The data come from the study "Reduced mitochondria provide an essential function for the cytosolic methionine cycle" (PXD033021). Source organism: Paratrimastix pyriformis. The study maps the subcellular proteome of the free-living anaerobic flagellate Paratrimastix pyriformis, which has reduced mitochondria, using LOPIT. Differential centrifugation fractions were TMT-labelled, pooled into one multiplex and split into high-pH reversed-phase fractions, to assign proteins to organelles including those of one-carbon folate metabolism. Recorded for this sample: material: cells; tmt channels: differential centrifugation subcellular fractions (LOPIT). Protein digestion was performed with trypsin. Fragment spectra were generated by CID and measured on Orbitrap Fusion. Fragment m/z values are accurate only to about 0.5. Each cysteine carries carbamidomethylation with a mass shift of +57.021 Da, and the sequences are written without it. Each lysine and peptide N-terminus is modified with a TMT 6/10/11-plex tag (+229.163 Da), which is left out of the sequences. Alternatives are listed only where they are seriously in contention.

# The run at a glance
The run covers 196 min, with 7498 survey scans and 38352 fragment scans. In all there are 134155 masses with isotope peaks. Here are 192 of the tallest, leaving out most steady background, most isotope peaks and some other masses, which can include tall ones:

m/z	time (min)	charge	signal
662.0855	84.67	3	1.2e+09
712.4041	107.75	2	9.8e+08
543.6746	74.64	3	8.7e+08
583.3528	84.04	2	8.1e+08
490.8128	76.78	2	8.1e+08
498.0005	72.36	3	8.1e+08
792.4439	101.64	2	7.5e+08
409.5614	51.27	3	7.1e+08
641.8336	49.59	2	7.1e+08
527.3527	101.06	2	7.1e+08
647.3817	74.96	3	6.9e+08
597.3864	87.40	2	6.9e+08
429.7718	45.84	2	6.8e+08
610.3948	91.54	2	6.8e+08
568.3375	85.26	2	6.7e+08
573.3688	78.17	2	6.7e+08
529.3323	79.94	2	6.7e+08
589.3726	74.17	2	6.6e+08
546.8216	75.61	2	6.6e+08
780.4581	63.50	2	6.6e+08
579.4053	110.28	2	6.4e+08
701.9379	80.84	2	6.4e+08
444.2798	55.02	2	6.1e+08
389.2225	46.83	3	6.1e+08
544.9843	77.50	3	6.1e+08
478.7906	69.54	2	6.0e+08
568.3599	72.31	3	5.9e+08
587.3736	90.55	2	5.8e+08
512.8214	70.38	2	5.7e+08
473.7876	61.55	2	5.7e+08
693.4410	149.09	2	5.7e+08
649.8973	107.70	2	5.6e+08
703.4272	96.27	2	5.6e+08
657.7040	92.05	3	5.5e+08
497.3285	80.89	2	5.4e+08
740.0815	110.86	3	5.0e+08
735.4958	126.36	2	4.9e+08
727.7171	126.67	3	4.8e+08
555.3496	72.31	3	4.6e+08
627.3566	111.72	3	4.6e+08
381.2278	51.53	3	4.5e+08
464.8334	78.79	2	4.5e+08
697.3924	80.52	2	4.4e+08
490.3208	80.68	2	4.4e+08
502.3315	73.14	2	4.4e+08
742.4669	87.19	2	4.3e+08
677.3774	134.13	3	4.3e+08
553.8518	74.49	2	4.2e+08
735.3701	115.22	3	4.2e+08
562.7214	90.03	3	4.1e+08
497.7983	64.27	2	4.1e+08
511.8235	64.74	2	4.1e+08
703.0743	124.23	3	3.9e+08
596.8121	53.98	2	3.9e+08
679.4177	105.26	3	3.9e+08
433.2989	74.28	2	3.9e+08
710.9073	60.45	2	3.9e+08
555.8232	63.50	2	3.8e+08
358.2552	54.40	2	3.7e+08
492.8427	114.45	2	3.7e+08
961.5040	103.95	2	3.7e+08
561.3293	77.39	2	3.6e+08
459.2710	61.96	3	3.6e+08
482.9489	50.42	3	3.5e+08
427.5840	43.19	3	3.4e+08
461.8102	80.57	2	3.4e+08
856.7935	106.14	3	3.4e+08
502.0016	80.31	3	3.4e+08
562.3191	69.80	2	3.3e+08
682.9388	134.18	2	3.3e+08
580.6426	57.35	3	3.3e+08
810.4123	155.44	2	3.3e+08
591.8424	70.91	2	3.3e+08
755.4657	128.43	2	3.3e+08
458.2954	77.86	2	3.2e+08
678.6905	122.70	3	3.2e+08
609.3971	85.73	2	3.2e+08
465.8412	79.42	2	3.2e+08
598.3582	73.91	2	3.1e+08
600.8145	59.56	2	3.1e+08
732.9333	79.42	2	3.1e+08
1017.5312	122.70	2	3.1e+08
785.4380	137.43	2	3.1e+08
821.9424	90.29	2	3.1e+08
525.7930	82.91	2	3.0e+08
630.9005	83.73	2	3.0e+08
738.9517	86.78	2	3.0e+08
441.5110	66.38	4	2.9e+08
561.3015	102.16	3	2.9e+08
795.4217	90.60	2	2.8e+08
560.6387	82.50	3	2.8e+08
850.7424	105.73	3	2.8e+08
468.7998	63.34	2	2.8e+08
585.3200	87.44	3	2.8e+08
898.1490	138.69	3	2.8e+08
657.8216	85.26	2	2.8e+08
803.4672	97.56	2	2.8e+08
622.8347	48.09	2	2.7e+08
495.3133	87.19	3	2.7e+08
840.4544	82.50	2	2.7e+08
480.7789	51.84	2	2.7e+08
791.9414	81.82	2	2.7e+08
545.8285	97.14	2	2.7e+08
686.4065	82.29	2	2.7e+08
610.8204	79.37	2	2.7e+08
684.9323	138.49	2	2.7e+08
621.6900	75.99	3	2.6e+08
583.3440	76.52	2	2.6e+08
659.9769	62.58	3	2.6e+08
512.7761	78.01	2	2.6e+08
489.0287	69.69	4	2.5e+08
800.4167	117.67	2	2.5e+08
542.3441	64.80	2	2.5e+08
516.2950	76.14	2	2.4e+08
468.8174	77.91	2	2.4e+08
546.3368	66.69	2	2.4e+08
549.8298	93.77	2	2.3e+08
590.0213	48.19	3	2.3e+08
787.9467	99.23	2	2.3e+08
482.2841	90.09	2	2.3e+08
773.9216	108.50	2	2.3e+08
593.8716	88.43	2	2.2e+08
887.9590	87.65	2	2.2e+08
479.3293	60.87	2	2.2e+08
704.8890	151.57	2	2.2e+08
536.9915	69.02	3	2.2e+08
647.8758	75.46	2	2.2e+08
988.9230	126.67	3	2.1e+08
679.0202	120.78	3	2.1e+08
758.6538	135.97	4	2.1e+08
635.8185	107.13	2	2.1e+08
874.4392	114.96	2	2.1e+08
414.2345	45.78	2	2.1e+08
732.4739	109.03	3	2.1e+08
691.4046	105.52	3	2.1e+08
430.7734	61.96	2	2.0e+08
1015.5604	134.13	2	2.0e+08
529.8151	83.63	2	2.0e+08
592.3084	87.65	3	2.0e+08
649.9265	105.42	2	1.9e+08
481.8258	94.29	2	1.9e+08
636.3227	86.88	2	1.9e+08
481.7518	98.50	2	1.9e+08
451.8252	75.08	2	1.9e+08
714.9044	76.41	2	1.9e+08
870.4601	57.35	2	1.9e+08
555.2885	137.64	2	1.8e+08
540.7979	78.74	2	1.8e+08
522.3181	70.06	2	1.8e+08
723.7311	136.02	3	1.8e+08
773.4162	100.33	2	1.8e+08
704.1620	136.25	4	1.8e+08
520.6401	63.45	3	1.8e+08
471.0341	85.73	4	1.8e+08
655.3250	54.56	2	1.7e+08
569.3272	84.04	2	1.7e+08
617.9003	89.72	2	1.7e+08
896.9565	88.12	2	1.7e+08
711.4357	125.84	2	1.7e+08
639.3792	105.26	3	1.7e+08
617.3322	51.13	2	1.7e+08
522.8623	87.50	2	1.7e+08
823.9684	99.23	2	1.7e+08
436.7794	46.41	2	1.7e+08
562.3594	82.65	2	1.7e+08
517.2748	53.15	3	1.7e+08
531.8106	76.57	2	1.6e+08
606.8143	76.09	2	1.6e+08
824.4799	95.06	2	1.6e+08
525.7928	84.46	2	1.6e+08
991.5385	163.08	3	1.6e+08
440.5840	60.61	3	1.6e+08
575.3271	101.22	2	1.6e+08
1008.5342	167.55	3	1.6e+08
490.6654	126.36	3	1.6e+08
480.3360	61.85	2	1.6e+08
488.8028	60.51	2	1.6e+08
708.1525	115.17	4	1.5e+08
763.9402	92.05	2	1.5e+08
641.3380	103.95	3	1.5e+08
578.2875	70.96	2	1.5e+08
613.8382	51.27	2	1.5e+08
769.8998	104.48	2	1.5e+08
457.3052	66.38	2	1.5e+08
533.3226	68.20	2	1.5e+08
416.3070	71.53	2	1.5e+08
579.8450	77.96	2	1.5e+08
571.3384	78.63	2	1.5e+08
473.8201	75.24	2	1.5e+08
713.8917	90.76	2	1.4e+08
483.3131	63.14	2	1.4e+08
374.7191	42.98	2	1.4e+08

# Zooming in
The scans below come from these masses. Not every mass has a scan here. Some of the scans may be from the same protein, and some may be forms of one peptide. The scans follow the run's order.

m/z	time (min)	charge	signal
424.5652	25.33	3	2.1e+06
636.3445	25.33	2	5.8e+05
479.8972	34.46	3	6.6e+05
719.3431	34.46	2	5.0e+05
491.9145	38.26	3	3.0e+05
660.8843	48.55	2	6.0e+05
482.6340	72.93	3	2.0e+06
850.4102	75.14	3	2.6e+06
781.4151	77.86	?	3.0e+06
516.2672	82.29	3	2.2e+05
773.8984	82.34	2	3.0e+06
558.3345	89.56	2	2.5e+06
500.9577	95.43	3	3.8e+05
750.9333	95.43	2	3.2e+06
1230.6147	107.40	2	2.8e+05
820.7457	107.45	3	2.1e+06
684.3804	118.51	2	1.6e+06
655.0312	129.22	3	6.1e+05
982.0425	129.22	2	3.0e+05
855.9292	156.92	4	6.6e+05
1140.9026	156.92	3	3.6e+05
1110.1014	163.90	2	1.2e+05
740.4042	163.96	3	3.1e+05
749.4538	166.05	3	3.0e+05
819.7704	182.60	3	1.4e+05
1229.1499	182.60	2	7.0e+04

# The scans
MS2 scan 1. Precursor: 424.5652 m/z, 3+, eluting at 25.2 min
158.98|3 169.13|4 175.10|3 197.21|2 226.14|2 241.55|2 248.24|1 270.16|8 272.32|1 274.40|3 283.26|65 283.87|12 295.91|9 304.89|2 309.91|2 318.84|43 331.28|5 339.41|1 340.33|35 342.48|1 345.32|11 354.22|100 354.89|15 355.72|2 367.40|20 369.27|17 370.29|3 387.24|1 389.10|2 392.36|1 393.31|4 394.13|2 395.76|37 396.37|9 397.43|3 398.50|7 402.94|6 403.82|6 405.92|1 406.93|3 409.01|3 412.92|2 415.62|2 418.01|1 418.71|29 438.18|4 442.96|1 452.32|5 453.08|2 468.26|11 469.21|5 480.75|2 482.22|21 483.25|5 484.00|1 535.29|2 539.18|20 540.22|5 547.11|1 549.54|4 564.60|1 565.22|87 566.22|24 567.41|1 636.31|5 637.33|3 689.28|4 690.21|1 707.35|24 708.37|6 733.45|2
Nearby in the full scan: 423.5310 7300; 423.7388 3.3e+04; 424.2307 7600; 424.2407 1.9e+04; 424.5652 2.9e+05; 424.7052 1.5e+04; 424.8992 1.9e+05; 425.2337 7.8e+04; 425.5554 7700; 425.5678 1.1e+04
Fragment annotation:
| m/z | ion |
|---|---|
| 175.10 | y1 |
| 270.16 | b3^2+ |
| 283.26 | y5^2+ |
| 318.84 | y6^2+ or b4^2+ |
| 345.32 | b5-H2O^2+ |
| 354.22 | b5^2+ |
| 367.40 | y7^2+ or b1 |
| 369.27 | y3 |
| 370.29 | y3 M+1 |
| 395.76 | y8^2+ |
| 402.94 | b6^2+ |
| 418.71 | precursor-H2O^3+ |
| 452.32 | b7^2+ |
| 468.26 | y4 |
| 480.75 | b8^2+ |
| 482.22 | b2 |
| 483.25 | b2 M+1 |
| 539.18 | b3 |
| 540.22 | b3 M+1 |
| 565.22 | y5 |
| 566.22 | y5 M+1 |
| 707.35 | b5 |
| 708.37 | b5 M+1 |
| 733.45 | y7 |
Assignment: HDGPAPVGHR, near certain, 99%

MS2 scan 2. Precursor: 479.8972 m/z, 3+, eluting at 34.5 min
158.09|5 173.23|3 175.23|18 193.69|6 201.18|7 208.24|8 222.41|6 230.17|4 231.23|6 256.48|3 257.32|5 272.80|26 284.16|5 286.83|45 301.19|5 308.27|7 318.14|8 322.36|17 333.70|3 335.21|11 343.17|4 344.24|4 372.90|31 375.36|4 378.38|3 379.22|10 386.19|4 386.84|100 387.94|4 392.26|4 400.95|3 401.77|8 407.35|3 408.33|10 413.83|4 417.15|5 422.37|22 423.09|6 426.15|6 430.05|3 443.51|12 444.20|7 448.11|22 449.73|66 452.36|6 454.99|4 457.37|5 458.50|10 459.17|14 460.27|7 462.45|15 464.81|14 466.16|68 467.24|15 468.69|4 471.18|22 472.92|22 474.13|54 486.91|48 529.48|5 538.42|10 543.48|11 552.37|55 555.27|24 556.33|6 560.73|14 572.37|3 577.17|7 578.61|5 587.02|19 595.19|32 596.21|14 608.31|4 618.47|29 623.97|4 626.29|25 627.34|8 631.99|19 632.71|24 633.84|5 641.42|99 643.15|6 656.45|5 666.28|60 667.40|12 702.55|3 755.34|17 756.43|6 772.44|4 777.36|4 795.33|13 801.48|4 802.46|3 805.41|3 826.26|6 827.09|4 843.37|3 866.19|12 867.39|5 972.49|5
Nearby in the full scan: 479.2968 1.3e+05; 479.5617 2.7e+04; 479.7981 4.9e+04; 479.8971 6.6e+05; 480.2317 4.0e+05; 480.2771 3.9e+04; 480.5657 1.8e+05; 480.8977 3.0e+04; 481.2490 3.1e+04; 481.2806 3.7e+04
Fragment annotation:
| m/z | ion |
|---|---|
| 175.23 | y1 |
| 286.83 | b3^2+ |
| 322.36 | b4^2+ |
| 333.70 | y5^2+ |
| 335.21 | y2 |
| 386.19 | b1 |
| 386.84 | b5^2+ |
| 422.37 | b6^2+ |
| 448.11 | y3-H2O |
| 466.16 | y3 |
| 467.24 | y3 M+1 |
| 474.13 | precursor-H2O^3+ |
| 486.91 | b7^2+ |
| 543.48 | b8-H2O^2+ |
| 552.37 | b8^2+ |
| 555.27 | b3-NH3 |
| 556.33 | b3-NH3 M+1 |
| 572.37 | b3 |
| 595.19 | y4 |
| 596.21 | y4 M+1 |
| 626.29 | b4-NH3 |
| 627.34 | b4-NH3 M+1 |
| 632.71 | b9^2+ |
| 666.28 | y5 |
| 667.40 | y5 M+1 |
| 772.44 | b5 |
| 795.33 | y6 |
| 843.37 | b6 |
| 866.19 | y7 |
| 867.39 | y7 M+1 |
| 972.49 | b7 |
Assignment: RGEAEAEMCR, near certain, 99%

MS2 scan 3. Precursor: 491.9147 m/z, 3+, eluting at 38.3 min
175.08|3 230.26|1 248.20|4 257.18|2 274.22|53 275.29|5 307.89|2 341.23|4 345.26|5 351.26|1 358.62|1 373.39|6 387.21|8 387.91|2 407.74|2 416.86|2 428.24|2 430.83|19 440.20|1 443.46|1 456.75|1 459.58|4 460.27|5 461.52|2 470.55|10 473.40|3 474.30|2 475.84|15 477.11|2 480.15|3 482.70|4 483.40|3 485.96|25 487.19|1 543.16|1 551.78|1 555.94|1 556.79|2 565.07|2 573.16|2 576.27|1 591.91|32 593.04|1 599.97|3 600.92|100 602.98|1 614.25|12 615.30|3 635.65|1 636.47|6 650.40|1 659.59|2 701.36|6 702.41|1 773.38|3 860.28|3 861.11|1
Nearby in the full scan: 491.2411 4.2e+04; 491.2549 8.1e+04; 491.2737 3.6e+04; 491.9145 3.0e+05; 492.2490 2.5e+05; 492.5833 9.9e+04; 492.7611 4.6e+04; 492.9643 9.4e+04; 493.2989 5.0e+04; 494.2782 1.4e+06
Fragment annotation:
| m/z | ion |
|---|---|
| 175.08 | y1 |
| 274.22 | y2 |
| 345.26 | b1 |
| 387.21 | b4^2+ |
| 430.83 | b5^2+ |
| 470.55 | b6-H2O^2+ |
| 473.40 | b2 |
| 485.96 | precursor-H2O^3+ |
| 591.91 | b8-H2O^2+ |
| 600.92 | b8^2+ |
| 614.25 | y5 |
| 615.30 | y5 M+1 |
| 636.47 | b3 |
| 701.36 | y6 |
| 702.41 | y6 M+1 |
| 773.38 | b4 |
| 860.28 | b5 |
| 861.11 | b5 M+1 |
Assignment: DQYHSPQDVR, near certain, 99%

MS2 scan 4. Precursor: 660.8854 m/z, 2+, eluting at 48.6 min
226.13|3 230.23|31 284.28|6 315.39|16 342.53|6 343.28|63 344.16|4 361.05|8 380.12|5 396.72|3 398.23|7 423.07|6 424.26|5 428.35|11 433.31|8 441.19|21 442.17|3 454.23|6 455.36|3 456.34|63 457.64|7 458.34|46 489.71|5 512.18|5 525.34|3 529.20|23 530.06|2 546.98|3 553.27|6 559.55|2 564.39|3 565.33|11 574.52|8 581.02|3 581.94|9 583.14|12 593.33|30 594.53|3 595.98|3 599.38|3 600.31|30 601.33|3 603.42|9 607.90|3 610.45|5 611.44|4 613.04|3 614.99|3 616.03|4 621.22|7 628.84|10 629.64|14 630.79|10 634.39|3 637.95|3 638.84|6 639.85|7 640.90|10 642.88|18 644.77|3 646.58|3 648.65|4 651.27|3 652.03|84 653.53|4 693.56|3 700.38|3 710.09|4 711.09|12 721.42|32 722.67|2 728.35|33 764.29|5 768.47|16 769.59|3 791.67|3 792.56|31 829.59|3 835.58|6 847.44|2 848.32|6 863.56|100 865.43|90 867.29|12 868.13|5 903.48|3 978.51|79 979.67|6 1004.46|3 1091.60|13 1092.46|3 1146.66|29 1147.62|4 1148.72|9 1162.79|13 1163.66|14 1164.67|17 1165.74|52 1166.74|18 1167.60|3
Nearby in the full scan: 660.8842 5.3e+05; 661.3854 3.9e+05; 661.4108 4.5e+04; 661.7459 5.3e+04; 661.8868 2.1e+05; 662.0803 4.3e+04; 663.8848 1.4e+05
Fragment annotation:
| m/z | ion |
|---|---|
| 315.39 | a1 |
| 343.28 | b1 |
| 361.05 | y3 |
| 428.35 | a2 |
| 441.19 | y4-NH3 |
| 442.17 | y4-NH3 M+1 |
| 456.34 | b2 |
| 458.34 | y4 |
| 529.20 | y5 |
| 530.06 | y5 M+1 |
| 565.33 | a3 |
| 593.33 | b3 |
| 594.53 | b3 M+1 |
| 600.31 | y6 |
| 601.33 | y6 M+1 |
| 652.03 | precursor-H2O^2+ |
| 693.56 | a4 |
| 721.42 | b4 |
| 728.35 | y7 |
| 792.56 | b5 |
| 835.58 | a6 |
| 847.44 | y8-H2O |
| 863.56 | b6 |
| 865.43 | y8 |
| 978.51 | y9 |
| 979.67 | y9 M+1 |
| 1146.66 | b9 |
| 1147.62 | b9 M+1 |
Assignment: LLHQAAPGER, near certain, 99%

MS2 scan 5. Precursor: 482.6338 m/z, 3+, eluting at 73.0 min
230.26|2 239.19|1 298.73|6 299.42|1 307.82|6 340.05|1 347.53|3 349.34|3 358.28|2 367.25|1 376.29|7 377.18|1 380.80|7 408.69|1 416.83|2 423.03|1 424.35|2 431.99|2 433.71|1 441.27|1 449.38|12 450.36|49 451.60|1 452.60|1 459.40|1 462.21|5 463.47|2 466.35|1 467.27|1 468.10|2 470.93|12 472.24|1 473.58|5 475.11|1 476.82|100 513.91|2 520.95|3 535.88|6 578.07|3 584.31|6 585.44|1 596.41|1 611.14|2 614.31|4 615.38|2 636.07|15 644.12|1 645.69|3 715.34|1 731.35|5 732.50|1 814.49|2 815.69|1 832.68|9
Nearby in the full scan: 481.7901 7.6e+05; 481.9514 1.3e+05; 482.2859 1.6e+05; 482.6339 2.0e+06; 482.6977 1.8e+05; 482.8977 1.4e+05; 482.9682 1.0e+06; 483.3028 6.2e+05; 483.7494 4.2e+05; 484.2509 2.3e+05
Fragment annotation:
| m/z | ion |
|---|---|
| 307.82 | y3^2+ |
| 376.29 | y1 |
| 377.18 | y1 M+1 |
| 416.83 | b5^2+ |
| 431.99 | y5^2+ |
| 476.82 | precursor-H2O^3+ |
| 584.31 | b3 |
| 585.44 | b3 M+1 |
| 614.31 | y3 |
| 615.38 | y3 M+1 |
| 731.35 | b4 |
| 732.50 | b4 M+1 |
| 814.49 | b5-H2O |
| 832.68 | b5 |
Assignment: QLIFTHTK, near certain, 99%

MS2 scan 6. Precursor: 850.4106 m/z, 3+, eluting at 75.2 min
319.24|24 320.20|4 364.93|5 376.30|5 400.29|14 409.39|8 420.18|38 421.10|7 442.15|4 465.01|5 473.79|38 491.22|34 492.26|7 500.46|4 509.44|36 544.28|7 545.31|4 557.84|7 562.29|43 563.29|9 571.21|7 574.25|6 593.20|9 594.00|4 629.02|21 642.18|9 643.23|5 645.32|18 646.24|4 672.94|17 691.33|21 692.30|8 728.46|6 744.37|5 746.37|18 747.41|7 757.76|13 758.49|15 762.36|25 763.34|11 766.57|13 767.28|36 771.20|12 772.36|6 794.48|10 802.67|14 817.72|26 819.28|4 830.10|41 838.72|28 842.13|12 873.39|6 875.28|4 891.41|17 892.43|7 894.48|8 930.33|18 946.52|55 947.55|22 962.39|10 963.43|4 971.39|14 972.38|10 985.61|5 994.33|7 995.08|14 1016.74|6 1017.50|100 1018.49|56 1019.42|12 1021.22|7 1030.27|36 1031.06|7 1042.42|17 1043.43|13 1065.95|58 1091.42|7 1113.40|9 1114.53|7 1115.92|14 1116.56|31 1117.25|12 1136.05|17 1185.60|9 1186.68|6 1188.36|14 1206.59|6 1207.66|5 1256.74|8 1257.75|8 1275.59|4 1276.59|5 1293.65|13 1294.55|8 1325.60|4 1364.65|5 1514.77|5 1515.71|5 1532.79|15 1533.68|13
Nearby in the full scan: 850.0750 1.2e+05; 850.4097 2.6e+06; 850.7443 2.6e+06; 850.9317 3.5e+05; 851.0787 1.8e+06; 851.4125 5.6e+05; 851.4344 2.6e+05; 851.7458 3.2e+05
Fragment annotation:
| m/z | ion |
|---|---|
| 319.24 | y3 |
| 420.18 | y4 |
| 421.10 | y4 M+1 |
| 473.79 | b8^2+ |
| 491.22 | y5 |
| 492.26 | y5 M+1 |
| 509.44 | b9^2+ |
| 544.28 | y6-H2O |
| 562.29 | y6 |
| 563.29 | y6 M+1 |
| 574.25 | b4 |
| 629.02 | b12^2+ |
| 645.32 | b5 |
| 646.24 | b5 M+1 |
| 691.33 | y7 |
| 692.30 | y7 M+1 |
| 728.46 | b6-H2O |
| 744.37 | y8-H2O |
| 746.37 | b6 |
| 747.41 | b6 M+1 |
| 762.36 | y8 |
| 763.34 | y8 M+1 |
| 767.28 | y16^2+ |
| 794.48 | b15^2+ |
| 802.67 | y17^2+ |
| 830.10 | b16^2+ |
| 873.39 | y9-H2O |
| 891.41 | y9 |
| 892.43 | y9 M+1 |
| 894.48 | b17^2+ |
| 930.33 | b18^2+ |
| 946.52 | b8 |
| 947.55 | b8 M+1 |
| 962.39 | y10 |
| 963.43 | y10 M+1 |
| 985.61 | b19-H2O^2+ |
| 1017.50 | b9 |
| 1018.49 | b9 M+1 |
| 1030.27 | b20^2+ |
| 1065.95 | b21^2+ |
| 1091.42 | y11 |
| 1115.92 | b22^2+ or y24-H2O^2+ |
| 1185.60 | b11 |
| 1186.68 | b11 M+1 |
| 1188.36 | b24^2+ |
| 1206.59 | y12 |
| 1207.66 | y12 M+1 |
| 1256.74 | b12 |
| 1257.75 | b12 M+1 |
| 1293.65 | y13 |
| 1294.55 | y13 M+1 |
| 1364.65 | y14 |
| 1532.79 | y16 |
| 1533.68 | y16 M+1 |
Assignment: ATTAATAEAPAASDEAEAEAATGSR, near certain, 99%

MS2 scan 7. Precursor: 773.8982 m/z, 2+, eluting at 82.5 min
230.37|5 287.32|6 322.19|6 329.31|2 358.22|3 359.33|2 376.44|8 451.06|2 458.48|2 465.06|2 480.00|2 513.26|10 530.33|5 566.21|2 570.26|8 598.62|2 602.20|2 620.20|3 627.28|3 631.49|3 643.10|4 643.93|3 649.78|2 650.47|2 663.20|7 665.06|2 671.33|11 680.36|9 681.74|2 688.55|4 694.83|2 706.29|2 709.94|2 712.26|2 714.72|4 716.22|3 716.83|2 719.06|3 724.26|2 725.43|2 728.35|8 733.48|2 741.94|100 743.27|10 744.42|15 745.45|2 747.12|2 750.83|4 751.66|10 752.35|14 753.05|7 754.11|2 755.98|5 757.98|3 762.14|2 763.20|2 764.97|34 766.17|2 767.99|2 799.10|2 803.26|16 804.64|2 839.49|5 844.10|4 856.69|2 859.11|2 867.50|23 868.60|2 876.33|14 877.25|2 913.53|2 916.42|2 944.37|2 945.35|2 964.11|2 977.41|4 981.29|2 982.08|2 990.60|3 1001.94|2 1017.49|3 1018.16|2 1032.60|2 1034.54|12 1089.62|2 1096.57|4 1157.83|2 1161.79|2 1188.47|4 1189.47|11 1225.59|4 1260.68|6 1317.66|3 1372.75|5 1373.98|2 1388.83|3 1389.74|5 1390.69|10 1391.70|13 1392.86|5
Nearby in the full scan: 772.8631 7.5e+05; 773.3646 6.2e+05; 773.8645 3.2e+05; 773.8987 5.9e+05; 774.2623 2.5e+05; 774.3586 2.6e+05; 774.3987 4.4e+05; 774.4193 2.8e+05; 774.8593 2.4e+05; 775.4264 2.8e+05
Fragment annotation:
| m/z | ion |
|---|---|
| 287.32 | b1 |
| 322.19 | y2 |
| 513.26 | b3 |
| 570.26 | b4 |
| 671.33 | b5 |
| 680.36 | y5 |
| 764.97 | precursor-H2O^2+ |
| 839.49 | a7 |
| 867.50 | b7 |
| 868.60 | b7 M+1 |
| 876.33 | y7 |
| 877.25 | y7 M+1 |
| 977.41 | y8 |
| 1017.49 | y9-NH3 |
| 1034.54 | y9 |
| 1225.59 | b10 |
| 1260.68 | y11 |
| 1372.75 | b11 |
Assignment: GPEGTPVPTCFR, near certain, 99%

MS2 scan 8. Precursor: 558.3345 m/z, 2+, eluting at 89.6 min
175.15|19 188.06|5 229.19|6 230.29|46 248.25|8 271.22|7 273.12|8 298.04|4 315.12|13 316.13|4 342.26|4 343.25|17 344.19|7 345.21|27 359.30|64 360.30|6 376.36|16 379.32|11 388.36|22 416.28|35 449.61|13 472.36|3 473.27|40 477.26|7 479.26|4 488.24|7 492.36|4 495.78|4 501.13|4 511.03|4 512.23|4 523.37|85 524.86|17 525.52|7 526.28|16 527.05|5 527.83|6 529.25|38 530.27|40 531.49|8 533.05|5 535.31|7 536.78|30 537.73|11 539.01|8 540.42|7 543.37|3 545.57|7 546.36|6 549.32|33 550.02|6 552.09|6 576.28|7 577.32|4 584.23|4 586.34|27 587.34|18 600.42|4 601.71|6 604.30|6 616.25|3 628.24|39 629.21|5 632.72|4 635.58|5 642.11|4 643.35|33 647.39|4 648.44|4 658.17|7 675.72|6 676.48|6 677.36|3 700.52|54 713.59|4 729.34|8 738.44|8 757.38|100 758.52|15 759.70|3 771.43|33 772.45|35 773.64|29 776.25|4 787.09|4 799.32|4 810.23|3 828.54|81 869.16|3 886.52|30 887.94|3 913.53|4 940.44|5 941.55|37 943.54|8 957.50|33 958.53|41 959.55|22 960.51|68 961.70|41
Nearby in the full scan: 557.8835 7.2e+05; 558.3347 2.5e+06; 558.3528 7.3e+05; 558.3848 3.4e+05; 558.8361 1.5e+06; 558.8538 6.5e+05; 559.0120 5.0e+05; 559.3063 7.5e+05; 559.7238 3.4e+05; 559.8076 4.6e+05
Fragment annotation:
| m/z | ion |
|---|---|
| 175.15 | y1 |
| 271.22 | y2-NH3 |
| 345.21 | b1 |
| 359.30 | y3 |
| 360.30 | y3 M+1 |
| 388.36 | a2 |
| 416.28 | b2 |
| 488.24 | y4 |
| 529.25 | b3 |
| 549.32 | precursor-H2O^2+ |
| 628.24 | b4 |
| 629.21 | b4 M+1 |
| 700.52 | y6 |
| 757.38 | b5 |
| 758.52 | b5 M+1 |
| 771.43 | y7 |
| 828.54 | b6 |
| 941.55 | b7 |
Assignment: DAIVEALR, near certain, 99%

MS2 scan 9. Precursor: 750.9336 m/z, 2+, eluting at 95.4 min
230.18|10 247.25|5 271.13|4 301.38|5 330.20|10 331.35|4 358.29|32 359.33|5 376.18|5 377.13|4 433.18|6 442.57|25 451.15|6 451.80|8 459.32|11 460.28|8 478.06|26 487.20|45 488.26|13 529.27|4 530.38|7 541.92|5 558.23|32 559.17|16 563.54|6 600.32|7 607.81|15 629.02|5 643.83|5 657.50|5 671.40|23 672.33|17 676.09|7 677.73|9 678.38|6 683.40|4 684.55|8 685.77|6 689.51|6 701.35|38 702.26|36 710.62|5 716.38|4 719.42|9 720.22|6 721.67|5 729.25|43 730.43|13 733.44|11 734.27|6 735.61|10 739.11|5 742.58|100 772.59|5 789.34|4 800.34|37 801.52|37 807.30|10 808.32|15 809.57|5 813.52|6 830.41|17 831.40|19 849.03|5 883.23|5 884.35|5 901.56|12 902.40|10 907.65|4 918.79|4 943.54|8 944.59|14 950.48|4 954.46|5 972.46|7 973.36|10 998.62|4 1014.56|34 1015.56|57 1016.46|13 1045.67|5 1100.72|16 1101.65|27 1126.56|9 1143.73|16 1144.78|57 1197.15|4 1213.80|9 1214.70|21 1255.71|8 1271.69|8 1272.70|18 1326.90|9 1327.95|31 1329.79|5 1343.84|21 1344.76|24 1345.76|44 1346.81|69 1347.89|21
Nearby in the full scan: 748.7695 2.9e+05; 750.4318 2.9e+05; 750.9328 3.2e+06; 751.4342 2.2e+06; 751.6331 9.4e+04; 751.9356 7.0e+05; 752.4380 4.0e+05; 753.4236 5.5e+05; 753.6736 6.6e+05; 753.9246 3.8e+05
Fragment annotation:
| m/z | ion |
|---|---|
| 271.13 | y2-NH3 |
| 330.20 | a1 |
| 358.29 | b1 |
| 359.33 | b1 M+1 |
| 459.32 | a2 |
| 487.20 | b2 |
| 488.26 | b2 M+1 |
| 529.27 | y4 |
| 530.38 | a3 |
| 558.23 | b3 |
| 559.17 | b3 M+1 |
| 600.32 | y5 |
| 671.40 | b4 |
| 683.40 | y6-H2O |
| 701.35 | y6 |
| 800.34 | b5 |
| 830.41 | y7 |
| 901.56 | b6 |
| 943.54 | y8 |
| 954.46 | b7-H2O |
| 972.46 | b7 |
| 1014.56 | y9 |
| 1126.56 | y10-NH3 |
Assignment: QEALETAQLLR, near certain, 99%

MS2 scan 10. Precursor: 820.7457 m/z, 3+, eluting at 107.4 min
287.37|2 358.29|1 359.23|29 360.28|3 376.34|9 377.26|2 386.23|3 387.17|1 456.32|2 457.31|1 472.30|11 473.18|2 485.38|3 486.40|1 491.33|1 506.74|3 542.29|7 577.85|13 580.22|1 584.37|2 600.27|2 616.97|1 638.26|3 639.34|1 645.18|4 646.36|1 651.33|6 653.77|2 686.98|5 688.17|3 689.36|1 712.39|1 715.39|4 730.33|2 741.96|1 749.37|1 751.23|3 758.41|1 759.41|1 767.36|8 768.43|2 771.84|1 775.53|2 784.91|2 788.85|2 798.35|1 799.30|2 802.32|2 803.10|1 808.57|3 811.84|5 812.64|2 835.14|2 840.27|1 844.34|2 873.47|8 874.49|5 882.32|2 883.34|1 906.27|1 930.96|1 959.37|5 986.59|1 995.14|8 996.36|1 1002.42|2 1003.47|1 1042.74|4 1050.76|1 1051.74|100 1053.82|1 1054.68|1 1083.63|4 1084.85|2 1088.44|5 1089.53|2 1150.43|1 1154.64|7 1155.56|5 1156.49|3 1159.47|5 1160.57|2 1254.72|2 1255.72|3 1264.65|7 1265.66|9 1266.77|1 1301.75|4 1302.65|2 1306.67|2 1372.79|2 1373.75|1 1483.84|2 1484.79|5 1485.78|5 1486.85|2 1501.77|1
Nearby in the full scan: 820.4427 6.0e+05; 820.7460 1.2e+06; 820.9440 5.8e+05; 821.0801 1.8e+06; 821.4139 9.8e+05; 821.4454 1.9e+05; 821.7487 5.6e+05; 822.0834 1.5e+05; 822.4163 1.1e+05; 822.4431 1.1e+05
Fragment annotation:
| m/z | ion |
|---|---|
| 359.23 | y3 |
| 360.28 | y3 M+1 |
| 472.30 | y4 |
| 473.18 | y4 M+1 |
| 577.85 | b9^2+ |
| 584.37 | b3 |
| 600.27 | y5 |
| 651.33 | b10^2+ |
| 686.98 | b11^2+ |
| 715.39 | y6 |
| 873.47 | b14^2+ |
| 959.37 | y8 |
| 995.14 | b16^2+ |
| 1051.74 | b17^2+ |
| 1083.63 | b8 |
| 1088.44 | y9 |
| 1089.53 | y9 M+1 |
| 1154.64 | b9 |
| 1155.56 | b9 M+1 |
| 1159.47 | y10 |
| 1160.57 | y10 M+1 |
| 1301.75 | b10 |
| 1302.65 | b10 M+1 |
| 1306.67 | y11 |
| 1372.79 | b11 |
| 1373.75 | b11 M+1 |
| 1484.79 | b12-NH3 |
| 1485.78 | b12-NH3 M+1 |
Assignment: ILQQQDGAAFAEDEDQLPSR, near certain, 99%

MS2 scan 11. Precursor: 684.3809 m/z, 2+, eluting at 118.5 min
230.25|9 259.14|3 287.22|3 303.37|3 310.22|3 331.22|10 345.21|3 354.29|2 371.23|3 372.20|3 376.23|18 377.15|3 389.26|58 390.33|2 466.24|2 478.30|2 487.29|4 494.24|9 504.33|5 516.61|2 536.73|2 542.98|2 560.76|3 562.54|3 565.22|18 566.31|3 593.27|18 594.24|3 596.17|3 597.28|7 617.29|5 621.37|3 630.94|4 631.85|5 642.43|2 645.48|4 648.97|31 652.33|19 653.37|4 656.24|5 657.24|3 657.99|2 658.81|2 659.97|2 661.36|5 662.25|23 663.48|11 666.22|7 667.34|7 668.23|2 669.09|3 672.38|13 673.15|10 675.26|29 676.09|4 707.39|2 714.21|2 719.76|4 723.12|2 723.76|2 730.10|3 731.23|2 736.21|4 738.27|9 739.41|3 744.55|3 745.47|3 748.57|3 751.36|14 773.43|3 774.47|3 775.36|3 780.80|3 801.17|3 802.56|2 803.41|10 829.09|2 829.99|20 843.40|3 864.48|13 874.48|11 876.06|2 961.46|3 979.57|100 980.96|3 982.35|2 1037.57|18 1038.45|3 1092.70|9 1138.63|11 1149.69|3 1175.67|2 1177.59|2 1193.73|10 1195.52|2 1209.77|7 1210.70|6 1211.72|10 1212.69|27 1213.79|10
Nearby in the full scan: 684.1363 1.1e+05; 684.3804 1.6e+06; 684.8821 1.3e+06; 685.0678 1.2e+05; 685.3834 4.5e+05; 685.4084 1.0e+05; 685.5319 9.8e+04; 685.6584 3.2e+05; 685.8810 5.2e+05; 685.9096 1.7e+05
Fragment annotation:
| m/z | ion |
|---|---|
| 259.14 | y2-NH3 |
| 331.22 | b1 |
| 371.23 | y3-H2O |
| 372.20 | y3-NH3 |
| 389.26 | y3 |
| 390.33 | y3 M+1 |
| 466.24 | a2 |
| 487.29 | y4-NH3 |
| 494.24 | b2 |
| 504.33 | y4 |
| 565.22 | b3 |
| 566.31 | b3 M+1 |
| 617.29 | y5 |
| 675.26 | precursor-H2O^2+ |
| 751.36 | b4 |
| 803.41 | y6 |
| 864.48 | b5 |
| 874.48 | y7 |
| 961.46 | b6-H2O |
| 979.57 | b6 |
| 1037.57 | y8 |
| 1038.45 | y8 M+1 |
| 1092.70 | b7 |
| 1175.67 | b8-H2O |
| 1193.73 | b8 |
Assignment: TYAWLDLTR, near certain, 99%

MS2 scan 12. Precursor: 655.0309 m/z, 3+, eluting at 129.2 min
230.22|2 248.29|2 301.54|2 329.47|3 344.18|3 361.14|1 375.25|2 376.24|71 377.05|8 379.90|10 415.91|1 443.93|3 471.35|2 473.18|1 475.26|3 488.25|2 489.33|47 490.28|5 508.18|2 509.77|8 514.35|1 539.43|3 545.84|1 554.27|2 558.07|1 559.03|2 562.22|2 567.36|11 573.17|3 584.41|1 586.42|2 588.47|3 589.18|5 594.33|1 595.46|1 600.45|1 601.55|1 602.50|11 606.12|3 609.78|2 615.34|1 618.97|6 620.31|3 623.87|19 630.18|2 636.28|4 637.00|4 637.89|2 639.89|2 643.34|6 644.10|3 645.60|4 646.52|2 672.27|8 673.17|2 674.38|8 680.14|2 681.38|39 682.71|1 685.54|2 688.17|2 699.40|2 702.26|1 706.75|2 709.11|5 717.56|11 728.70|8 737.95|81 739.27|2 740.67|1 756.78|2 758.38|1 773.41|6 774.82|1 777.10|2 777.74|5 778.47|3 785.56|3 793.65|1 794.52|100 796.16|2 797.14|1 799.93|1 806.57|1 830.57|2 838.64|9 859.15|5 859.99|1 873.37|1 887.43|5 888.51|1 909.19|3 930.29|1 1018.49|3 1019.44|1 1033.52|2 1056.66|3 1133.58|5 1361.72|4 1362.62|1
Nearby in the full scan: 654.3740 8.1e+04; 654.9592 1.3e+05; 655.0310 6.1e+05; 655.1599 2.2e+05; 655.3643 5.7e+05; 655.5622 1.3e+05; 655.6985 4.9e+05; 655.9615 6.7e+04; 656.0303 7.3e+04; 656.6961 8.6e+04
Fragment annotation:
| m/z | ion |
|---|---|
| 376.24 | y1 |
| 377.05 | y1 M+1 |
| 489.33 | b2 or y2 |
| 509.77 | b7^2+ |
| 567.36 | b8^2+ |
| 602.50 | y3 |
| 623.87 | b9^2+ |
| 645.60 | y9^2+ |
| 674.38 | b4 |
| 681.38 | b10^2+ |
| 717.56 | y4 |
| 728.70 | b11-H2O^2+ or y11-H2O^2+ |
| 737.95 | y11^2+ or b11^2+ |
| 773.41 | b5 |
| 785.56 | b12-H2O^2+ |
| 794.52 | b12^2+ |
| 830.57 | y5 |
| 887.43 | b6 |
| 888.51 | b6 M+1 |
| 1018.49 | b7 |
| 1019.44 | b7 M+1 |
| 1133.58 | b8 |
| 1361.72 | b10 |
| 1362.62 | b10 M+1 |
Assignment: VCGQVNMDLDLLK, near certain, 99%

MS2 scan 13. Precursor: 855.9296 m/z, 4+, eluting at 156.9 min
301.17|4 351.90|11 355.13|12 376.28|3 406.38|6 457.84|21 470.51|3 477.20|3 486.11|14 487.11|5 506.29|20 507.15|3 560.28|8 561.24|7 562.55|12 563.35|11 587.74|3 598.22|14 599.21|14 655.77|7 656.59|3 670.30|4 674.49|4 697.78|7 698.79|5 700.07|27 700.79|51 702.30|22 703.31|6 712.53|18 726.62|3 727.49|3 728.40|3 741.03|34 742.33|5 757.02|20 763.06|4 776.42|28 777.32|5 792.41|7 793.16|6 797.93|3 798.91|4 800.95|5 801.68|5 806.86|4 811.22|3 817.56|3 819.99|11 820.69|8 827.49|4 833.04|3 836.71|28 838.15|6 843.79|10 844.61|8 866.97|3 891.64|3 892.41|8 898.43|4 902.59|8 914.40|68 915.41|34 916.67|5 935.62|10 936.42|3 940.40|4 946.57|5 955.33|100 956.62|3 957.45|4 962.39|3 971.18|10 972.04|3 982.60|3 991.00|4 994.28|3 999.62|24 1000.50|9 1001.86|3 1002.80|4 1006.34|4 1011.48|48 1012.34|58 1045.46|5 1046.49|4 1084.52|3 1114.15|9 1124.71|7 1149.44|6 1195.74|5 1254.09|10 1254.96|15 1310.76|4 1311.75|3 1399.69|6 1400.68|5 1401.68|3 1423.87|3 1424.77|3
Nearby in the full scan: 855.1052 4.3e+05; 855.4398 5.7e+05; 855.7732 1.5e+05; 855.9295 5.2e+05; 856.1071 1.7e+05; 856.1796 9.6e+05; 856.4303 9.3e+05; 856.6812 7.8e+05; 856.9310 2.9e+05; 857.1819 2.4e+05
Fragment annotation:
| m/z | ion |
|---|---|
| 351.90 | y8^2+ |
| 457.84 | y10^2+ |
| 477.20 | y5 |
| 506.29 | b8^2+ |
| 700.79 | y14^2+ |
| 702.30 | y8 |
| 703.31 | y8 M+1 |
| 712.53 | b12^2+ |
| 741.03 | b13^2+ |
| 757.02 | y15^2+ |
| 776.42 | b14^2+ |
| 792.41 | y16^2+ |
| 819.99 | b15^2+ |
| 914.40 | y10 |
| 915.41 | y10 M+1 |
| 935.62 | y19^2+ |
| 940.40 | b7 |
| 955.33 | b18^2+ |
| 971.18 | y20^2+ |
| 999.62 | y21^2+ |
| 1011.48 | b8 or b19^2+ |
| 1045.46 | y11 |
| 1046.49 | y11 M+1 |
| 1195.74 | b10 |
| 1254.09 | b23^2+ |
| 1310.76 | b11 |
| 1311.75 | b11 M+1 |
| 1423.87 | b12 |
Assignment: APEGLDQALADLGASAQALPEQMPDPGAASSGR, near certain, 99%

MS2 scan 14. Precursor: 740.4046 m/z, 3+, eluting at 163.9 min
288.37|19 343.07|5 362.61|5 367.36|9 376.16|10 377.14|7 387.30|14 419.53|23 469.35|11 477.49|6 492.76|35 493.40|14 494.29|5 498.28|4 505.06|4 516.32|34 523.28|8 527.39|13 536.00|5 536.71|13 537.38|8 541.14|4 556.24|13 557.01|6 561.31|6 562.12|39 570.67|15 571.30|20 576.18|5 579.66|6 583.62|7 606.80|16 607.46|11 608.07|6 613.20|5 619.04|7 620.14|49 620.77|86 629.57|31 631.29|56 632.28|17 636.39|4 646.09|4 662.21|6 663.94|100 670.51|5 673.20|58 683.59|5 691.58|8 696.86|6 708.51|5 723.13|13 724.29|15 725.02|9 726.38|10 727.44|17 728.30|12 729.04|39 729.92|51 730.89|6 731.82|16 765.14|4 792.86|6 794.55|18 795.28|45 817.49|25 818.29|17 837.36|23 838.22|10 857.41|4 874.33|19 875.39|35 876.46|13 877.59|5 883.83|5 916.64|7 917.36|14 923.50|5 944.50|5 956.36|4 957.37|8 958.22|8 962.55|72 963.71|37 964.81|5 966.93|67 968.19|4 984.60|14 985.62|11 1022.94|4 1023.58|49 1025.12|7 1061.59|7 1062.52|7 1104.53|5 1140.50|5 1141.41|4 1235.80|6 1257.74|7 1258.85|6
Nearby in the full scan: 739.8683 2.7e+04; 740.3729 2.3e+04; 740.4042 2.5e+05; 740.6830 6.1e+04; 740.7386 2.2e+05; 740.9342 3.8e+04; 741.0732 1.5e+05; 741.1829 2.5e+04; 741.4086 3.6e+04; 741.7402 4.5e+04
Fragment annotation:
| m/z | ion |
|---|---|
| 288.37 | y2 |
| 387.30 | y3 |
| 469.35 | b3 |
| 498.28 | y4-H2O |
| 516.32 | y4 |
| 527.39 | b9-H2O^2+ |
| 536.71 | b9^2+ |
| 556.24 | b4 |
| 629.57 | b11^2+ |
| 631.29 | y5 |
| 632.28 | y5 M+1 |
| 663.94 | b12-H2O^2+ |
| 673.20 | b12^2+ |
| 724.29 | b6 |
| 726.38 | y6-H2O |
| 727.44 | y6-NH3 |
| 795.28 | b14^2+ |
| 837.36 | b7 |
| 838.22 | b7 M+1 |
| 857.41 | y7-H2O |
| 875.39 | y7 |
| 876.46 | y7 M+1 |
| 917.36 | b16^2+ |
| 944.50 | y8-H2O |
| 962.55 | y8 |
| 963.71 | y8 M+1 |
| 966.93 | b17^2+ |
| 984.60 | b8 |
| 1061.59 | y9 |
| 1235.80 | y11 |
| 1257.74 | b11 |
| 1258.85 | b11 M+1 |
Assignment: PAASPALFSSVSMLDEVLR, near certain, 99%

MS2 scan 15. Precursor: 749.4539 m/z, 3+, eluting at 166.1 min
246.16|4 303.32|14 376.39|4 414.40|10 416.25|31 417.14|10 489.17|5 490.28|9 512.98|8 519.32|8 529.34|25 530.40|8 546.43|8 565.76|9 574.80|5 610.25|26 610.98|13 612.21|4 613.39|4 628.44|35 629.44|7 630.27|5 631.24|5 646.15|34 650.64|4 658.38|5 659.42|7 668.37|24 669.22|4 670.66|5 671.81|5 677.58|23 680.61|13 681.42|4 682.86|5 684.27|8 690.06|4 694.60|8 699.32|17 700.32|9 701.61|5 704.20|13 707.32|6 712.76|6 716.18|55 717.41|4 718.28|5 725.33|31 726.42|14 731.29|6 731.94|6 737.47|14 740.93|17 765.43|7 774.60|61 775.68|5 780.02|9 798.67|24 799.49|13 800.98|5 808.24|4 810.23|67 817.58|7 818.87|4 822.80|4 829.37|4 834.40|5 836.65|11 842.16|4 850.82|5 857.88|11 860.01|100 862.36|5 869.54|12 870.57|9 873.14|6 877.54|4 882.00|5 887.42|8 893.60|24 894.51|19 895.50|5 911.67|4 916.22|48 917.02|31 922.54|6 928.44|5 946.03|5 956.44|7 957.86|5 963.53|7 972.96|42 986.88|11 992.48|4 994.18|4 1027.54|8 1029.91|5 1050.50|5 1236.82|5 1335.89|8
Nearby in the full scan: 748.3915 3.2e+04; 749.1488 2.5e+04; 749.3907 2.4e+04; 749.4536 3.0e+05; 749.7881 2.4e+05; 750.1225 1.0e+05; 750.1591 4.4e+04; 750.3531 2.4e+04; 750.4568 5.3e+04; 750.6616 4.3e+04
Fragment annotation:
| m/z | ion |
|---|---|
| 303.32 | y2 |
| 414.40 | b2 |
| 416.25 | y3 |
| 417.14 | y3 M+1 |
| 529.34 | y4 |
| 530.40 | y4 M+1 |
| 565.76 | b10-H2O^2+ |
| 610.25 | b11^2+ or y5-H2O |
| 628.44 | y5 |
| 629.44 | y5 M+1 |
| 646.15 | b12^2+ |
| 668.37 | y14-H2O^2+ |
| 677.58 | y14^2+ |
| 680.61 | b13-H2O^2+ |
| 699.32 | y6 |
| 700.32 | y6 M+1 |
| 716.18 | b14-H2O^2+ |
| 725.33 | b14^2+ or b5 |
| 774.60 | b15^2+ |
| 798.67 | y7 |
| 799.49 | y7 M+1 |
| 810.23 | b16^2+ |
| 869.54 | y8 |
| 893.60 | b7 |
| 916.22 | b18^2+ |
| 972.96 | b19^2+ |
| 1027.54 | y10 or b20-H2O^2+ |
Assignment: ALPTLPAPSAAASAVAVLLQR, near certain, 99%

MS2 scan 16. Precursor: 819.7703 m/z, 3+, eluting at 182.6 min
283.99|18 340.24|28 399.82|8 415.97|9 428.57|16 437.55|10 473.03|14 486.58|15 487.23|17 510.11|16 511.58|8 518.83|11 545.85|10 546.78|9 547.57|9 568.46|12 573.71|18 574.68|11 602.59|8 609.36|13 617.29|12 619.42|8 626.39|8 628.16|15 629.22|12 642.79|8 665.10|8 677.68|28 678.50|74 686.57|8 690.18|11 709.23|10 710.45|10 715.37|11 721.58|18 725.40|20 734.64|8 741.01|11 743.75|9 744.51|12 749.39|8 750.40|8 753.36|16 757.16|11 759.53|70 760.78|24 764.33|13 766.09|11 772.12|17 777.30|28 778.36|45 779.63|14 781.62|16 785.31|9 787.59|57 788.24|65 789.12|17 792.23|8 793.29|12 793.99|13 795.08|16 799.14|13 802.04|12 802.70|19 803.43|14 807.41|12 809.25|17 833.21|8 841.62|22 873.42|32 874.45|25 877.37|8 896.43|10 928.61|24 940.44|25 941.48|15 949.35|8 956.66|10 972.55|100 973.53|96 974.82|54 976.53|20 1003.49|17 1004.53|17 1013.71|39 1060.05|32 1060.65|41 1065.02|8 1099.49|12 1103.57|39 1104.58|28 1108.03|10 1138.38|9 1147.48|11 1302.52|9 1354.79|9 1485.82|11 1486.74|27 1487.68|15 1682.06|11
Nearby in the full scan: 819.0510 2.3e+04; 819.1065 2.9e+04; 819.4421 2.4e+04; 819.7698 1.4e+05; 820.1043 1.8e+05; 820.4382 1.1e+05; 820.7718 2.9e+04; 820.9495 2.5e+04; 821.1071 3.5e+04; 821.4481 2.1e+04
Fragment annotation:
| m/z | ion |
|---|---|
| 340.24 | y3 |
| 510.11 | y5 |
| 568.46 | b4 |
| 609.36 | y6 |
| 619.42 | b11-H2O^2+ |
| 715.37 | b5 |
| 759.53 | b13^2+ |
| 777.30 | y8 |
| 873.42 | b7 |
| 940.44 | y9 |
| 941.48 | y9 M+1 |
| 972.55 | b8 |
| 974.82 | b17^2+ |
| 1060.05 | b19^2+ |
| 1103.57 | y10 |
| 1104.58 | y10 M+1 |
| 1354.79 | b12 |
| 1485.82 | y14 |
Assignment: LGPAFTGVPEGVYYPAVGISSF, near certain, 99%

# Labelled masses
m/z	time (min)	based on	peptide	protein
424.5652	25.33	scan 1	HDGPAPVGHR	PPM-type phosphatase domain-containing protein (A0ABQ8UVP2)
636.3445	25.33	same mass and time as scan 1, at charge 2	HDGPAPVGHR	PPM-type phosphatase domain-containing protein (A0ABQ8UVP2)
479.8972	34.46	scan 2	RGEAEAEMCR	Hect e3 ubiquitin (A0ABQ8UHC6)
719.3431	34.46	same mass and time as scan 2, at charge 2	RGEAEAEMCR	Hect e3 ubiquitin (A0ABQ8UHC6)
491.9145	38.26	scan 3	DQYHSPQDVR	Hect e3 ubiquitin (A0ABQ8UHC6)
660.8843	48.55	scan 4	LLHQAAPGER	Hect e3 ubiquitin (A0ABQ8UHC6)
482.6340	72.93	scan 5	QLIFTHTK	Hect e3 ubiquitin (A0ABQ8UHC6)
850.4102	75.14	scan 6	ATTAATAEAPAASDEAEAEAATGSR	Hect e3 ubiquitin (A0ABQ8UHC6)
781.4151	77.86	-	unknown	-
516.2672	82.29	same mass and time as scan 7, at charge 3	GPEGTPVPTCFR	Hect e3 ubiquitin (A0ABQ8UHC6)
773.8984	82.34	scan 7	GPEGTPVPTCFR	Hect e3 ubiquitin (A0ABQ8UHC6)
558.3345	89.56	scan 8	DAIVEALR	Hect e3 ubiquitin (A0ABQ8UHC6)
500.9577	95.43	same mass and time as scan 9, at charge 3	QEALETAQLLR	Hect e3 ubiquitin (A0ABQ8UHC6)
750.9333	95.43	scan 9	QEALETAQLLR	Hect e3 ubiquitin (A0ABQ8UHC6)
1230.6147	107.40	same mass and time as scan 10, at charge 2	ILQQQDGAAFAEDEDQLPSR	Hect e3 ubiquitin (A0ABQ8UHC6)
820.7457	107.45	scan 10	ILQQQDGAAFAEDEDQLPSR	Hect e3 ubiquitin (A0ABQ8UHC6)
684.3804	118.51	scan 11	TYAWLDLTR	Hect e3 ubiquitin (A0ABQ8UHC6)
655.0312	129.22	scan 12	VCGQVNMDLDLLK	Hect e3 ubiquitin (A0ABQ8UHC6)
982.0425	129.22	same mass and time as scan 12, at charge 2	VCGQVNMDLDLLK	Hect e3 ubiquitin (A0ABQ8UHC6)
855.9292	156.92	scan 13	APEGLDQALADLGASAQALPEQMPDPGAASSGR	Hect e3 ubiquitin (A0ABQ8UHC6)
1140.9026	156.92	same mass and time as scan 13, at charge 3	APEGLDQALADLGASAQALPEQMPDPGAASSGR	Hect e3 ubiquitin (A0ABQ8UHC6)
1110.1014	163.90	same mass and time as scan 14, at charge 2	PAASPALFSSVSMLDEVLR	Hect e3 ubiquitin (A0ABQ8UHC6)
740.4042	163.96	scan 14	PAASPALFSSVSMLDEVLR	Hect e3 ubiquitin (A0ABQ8UHC6)
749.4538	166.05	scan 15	ALPTLPAPSAAASAVAVLLQR	Hect e3 ubiquitin (A0ABQ8UHC6)
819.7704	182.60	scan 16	LGPAFTGVPEGVYYPAVGISSF	Hect e3 ubiquitin (A0ABQ8UHC6)
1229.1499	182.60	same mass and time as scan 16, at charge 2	LGPAFTGVPEGVYYPAVGISSF	Hect e3 ubiquitin (A0ABQ8UHC6)

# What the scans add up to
- Scans 2, 3, 4, 5, 6, 7, 8, 9, 10, 11, 12, 13, 14, 15 and 16: 15 peptides of Hect e3 ubiquitin (PAPYR_5611, A0ABQ8UHC6). These scans cover residues 218-242, 317-324, 913-932, 1060-1078, 1195-1215, 1565-1574, 2001-2012, 2086-2107, 2684-2693, 2960-2992, 3120-3140, 3239-3247, 3263-3270 and 3542-3554 of its 3787 residues.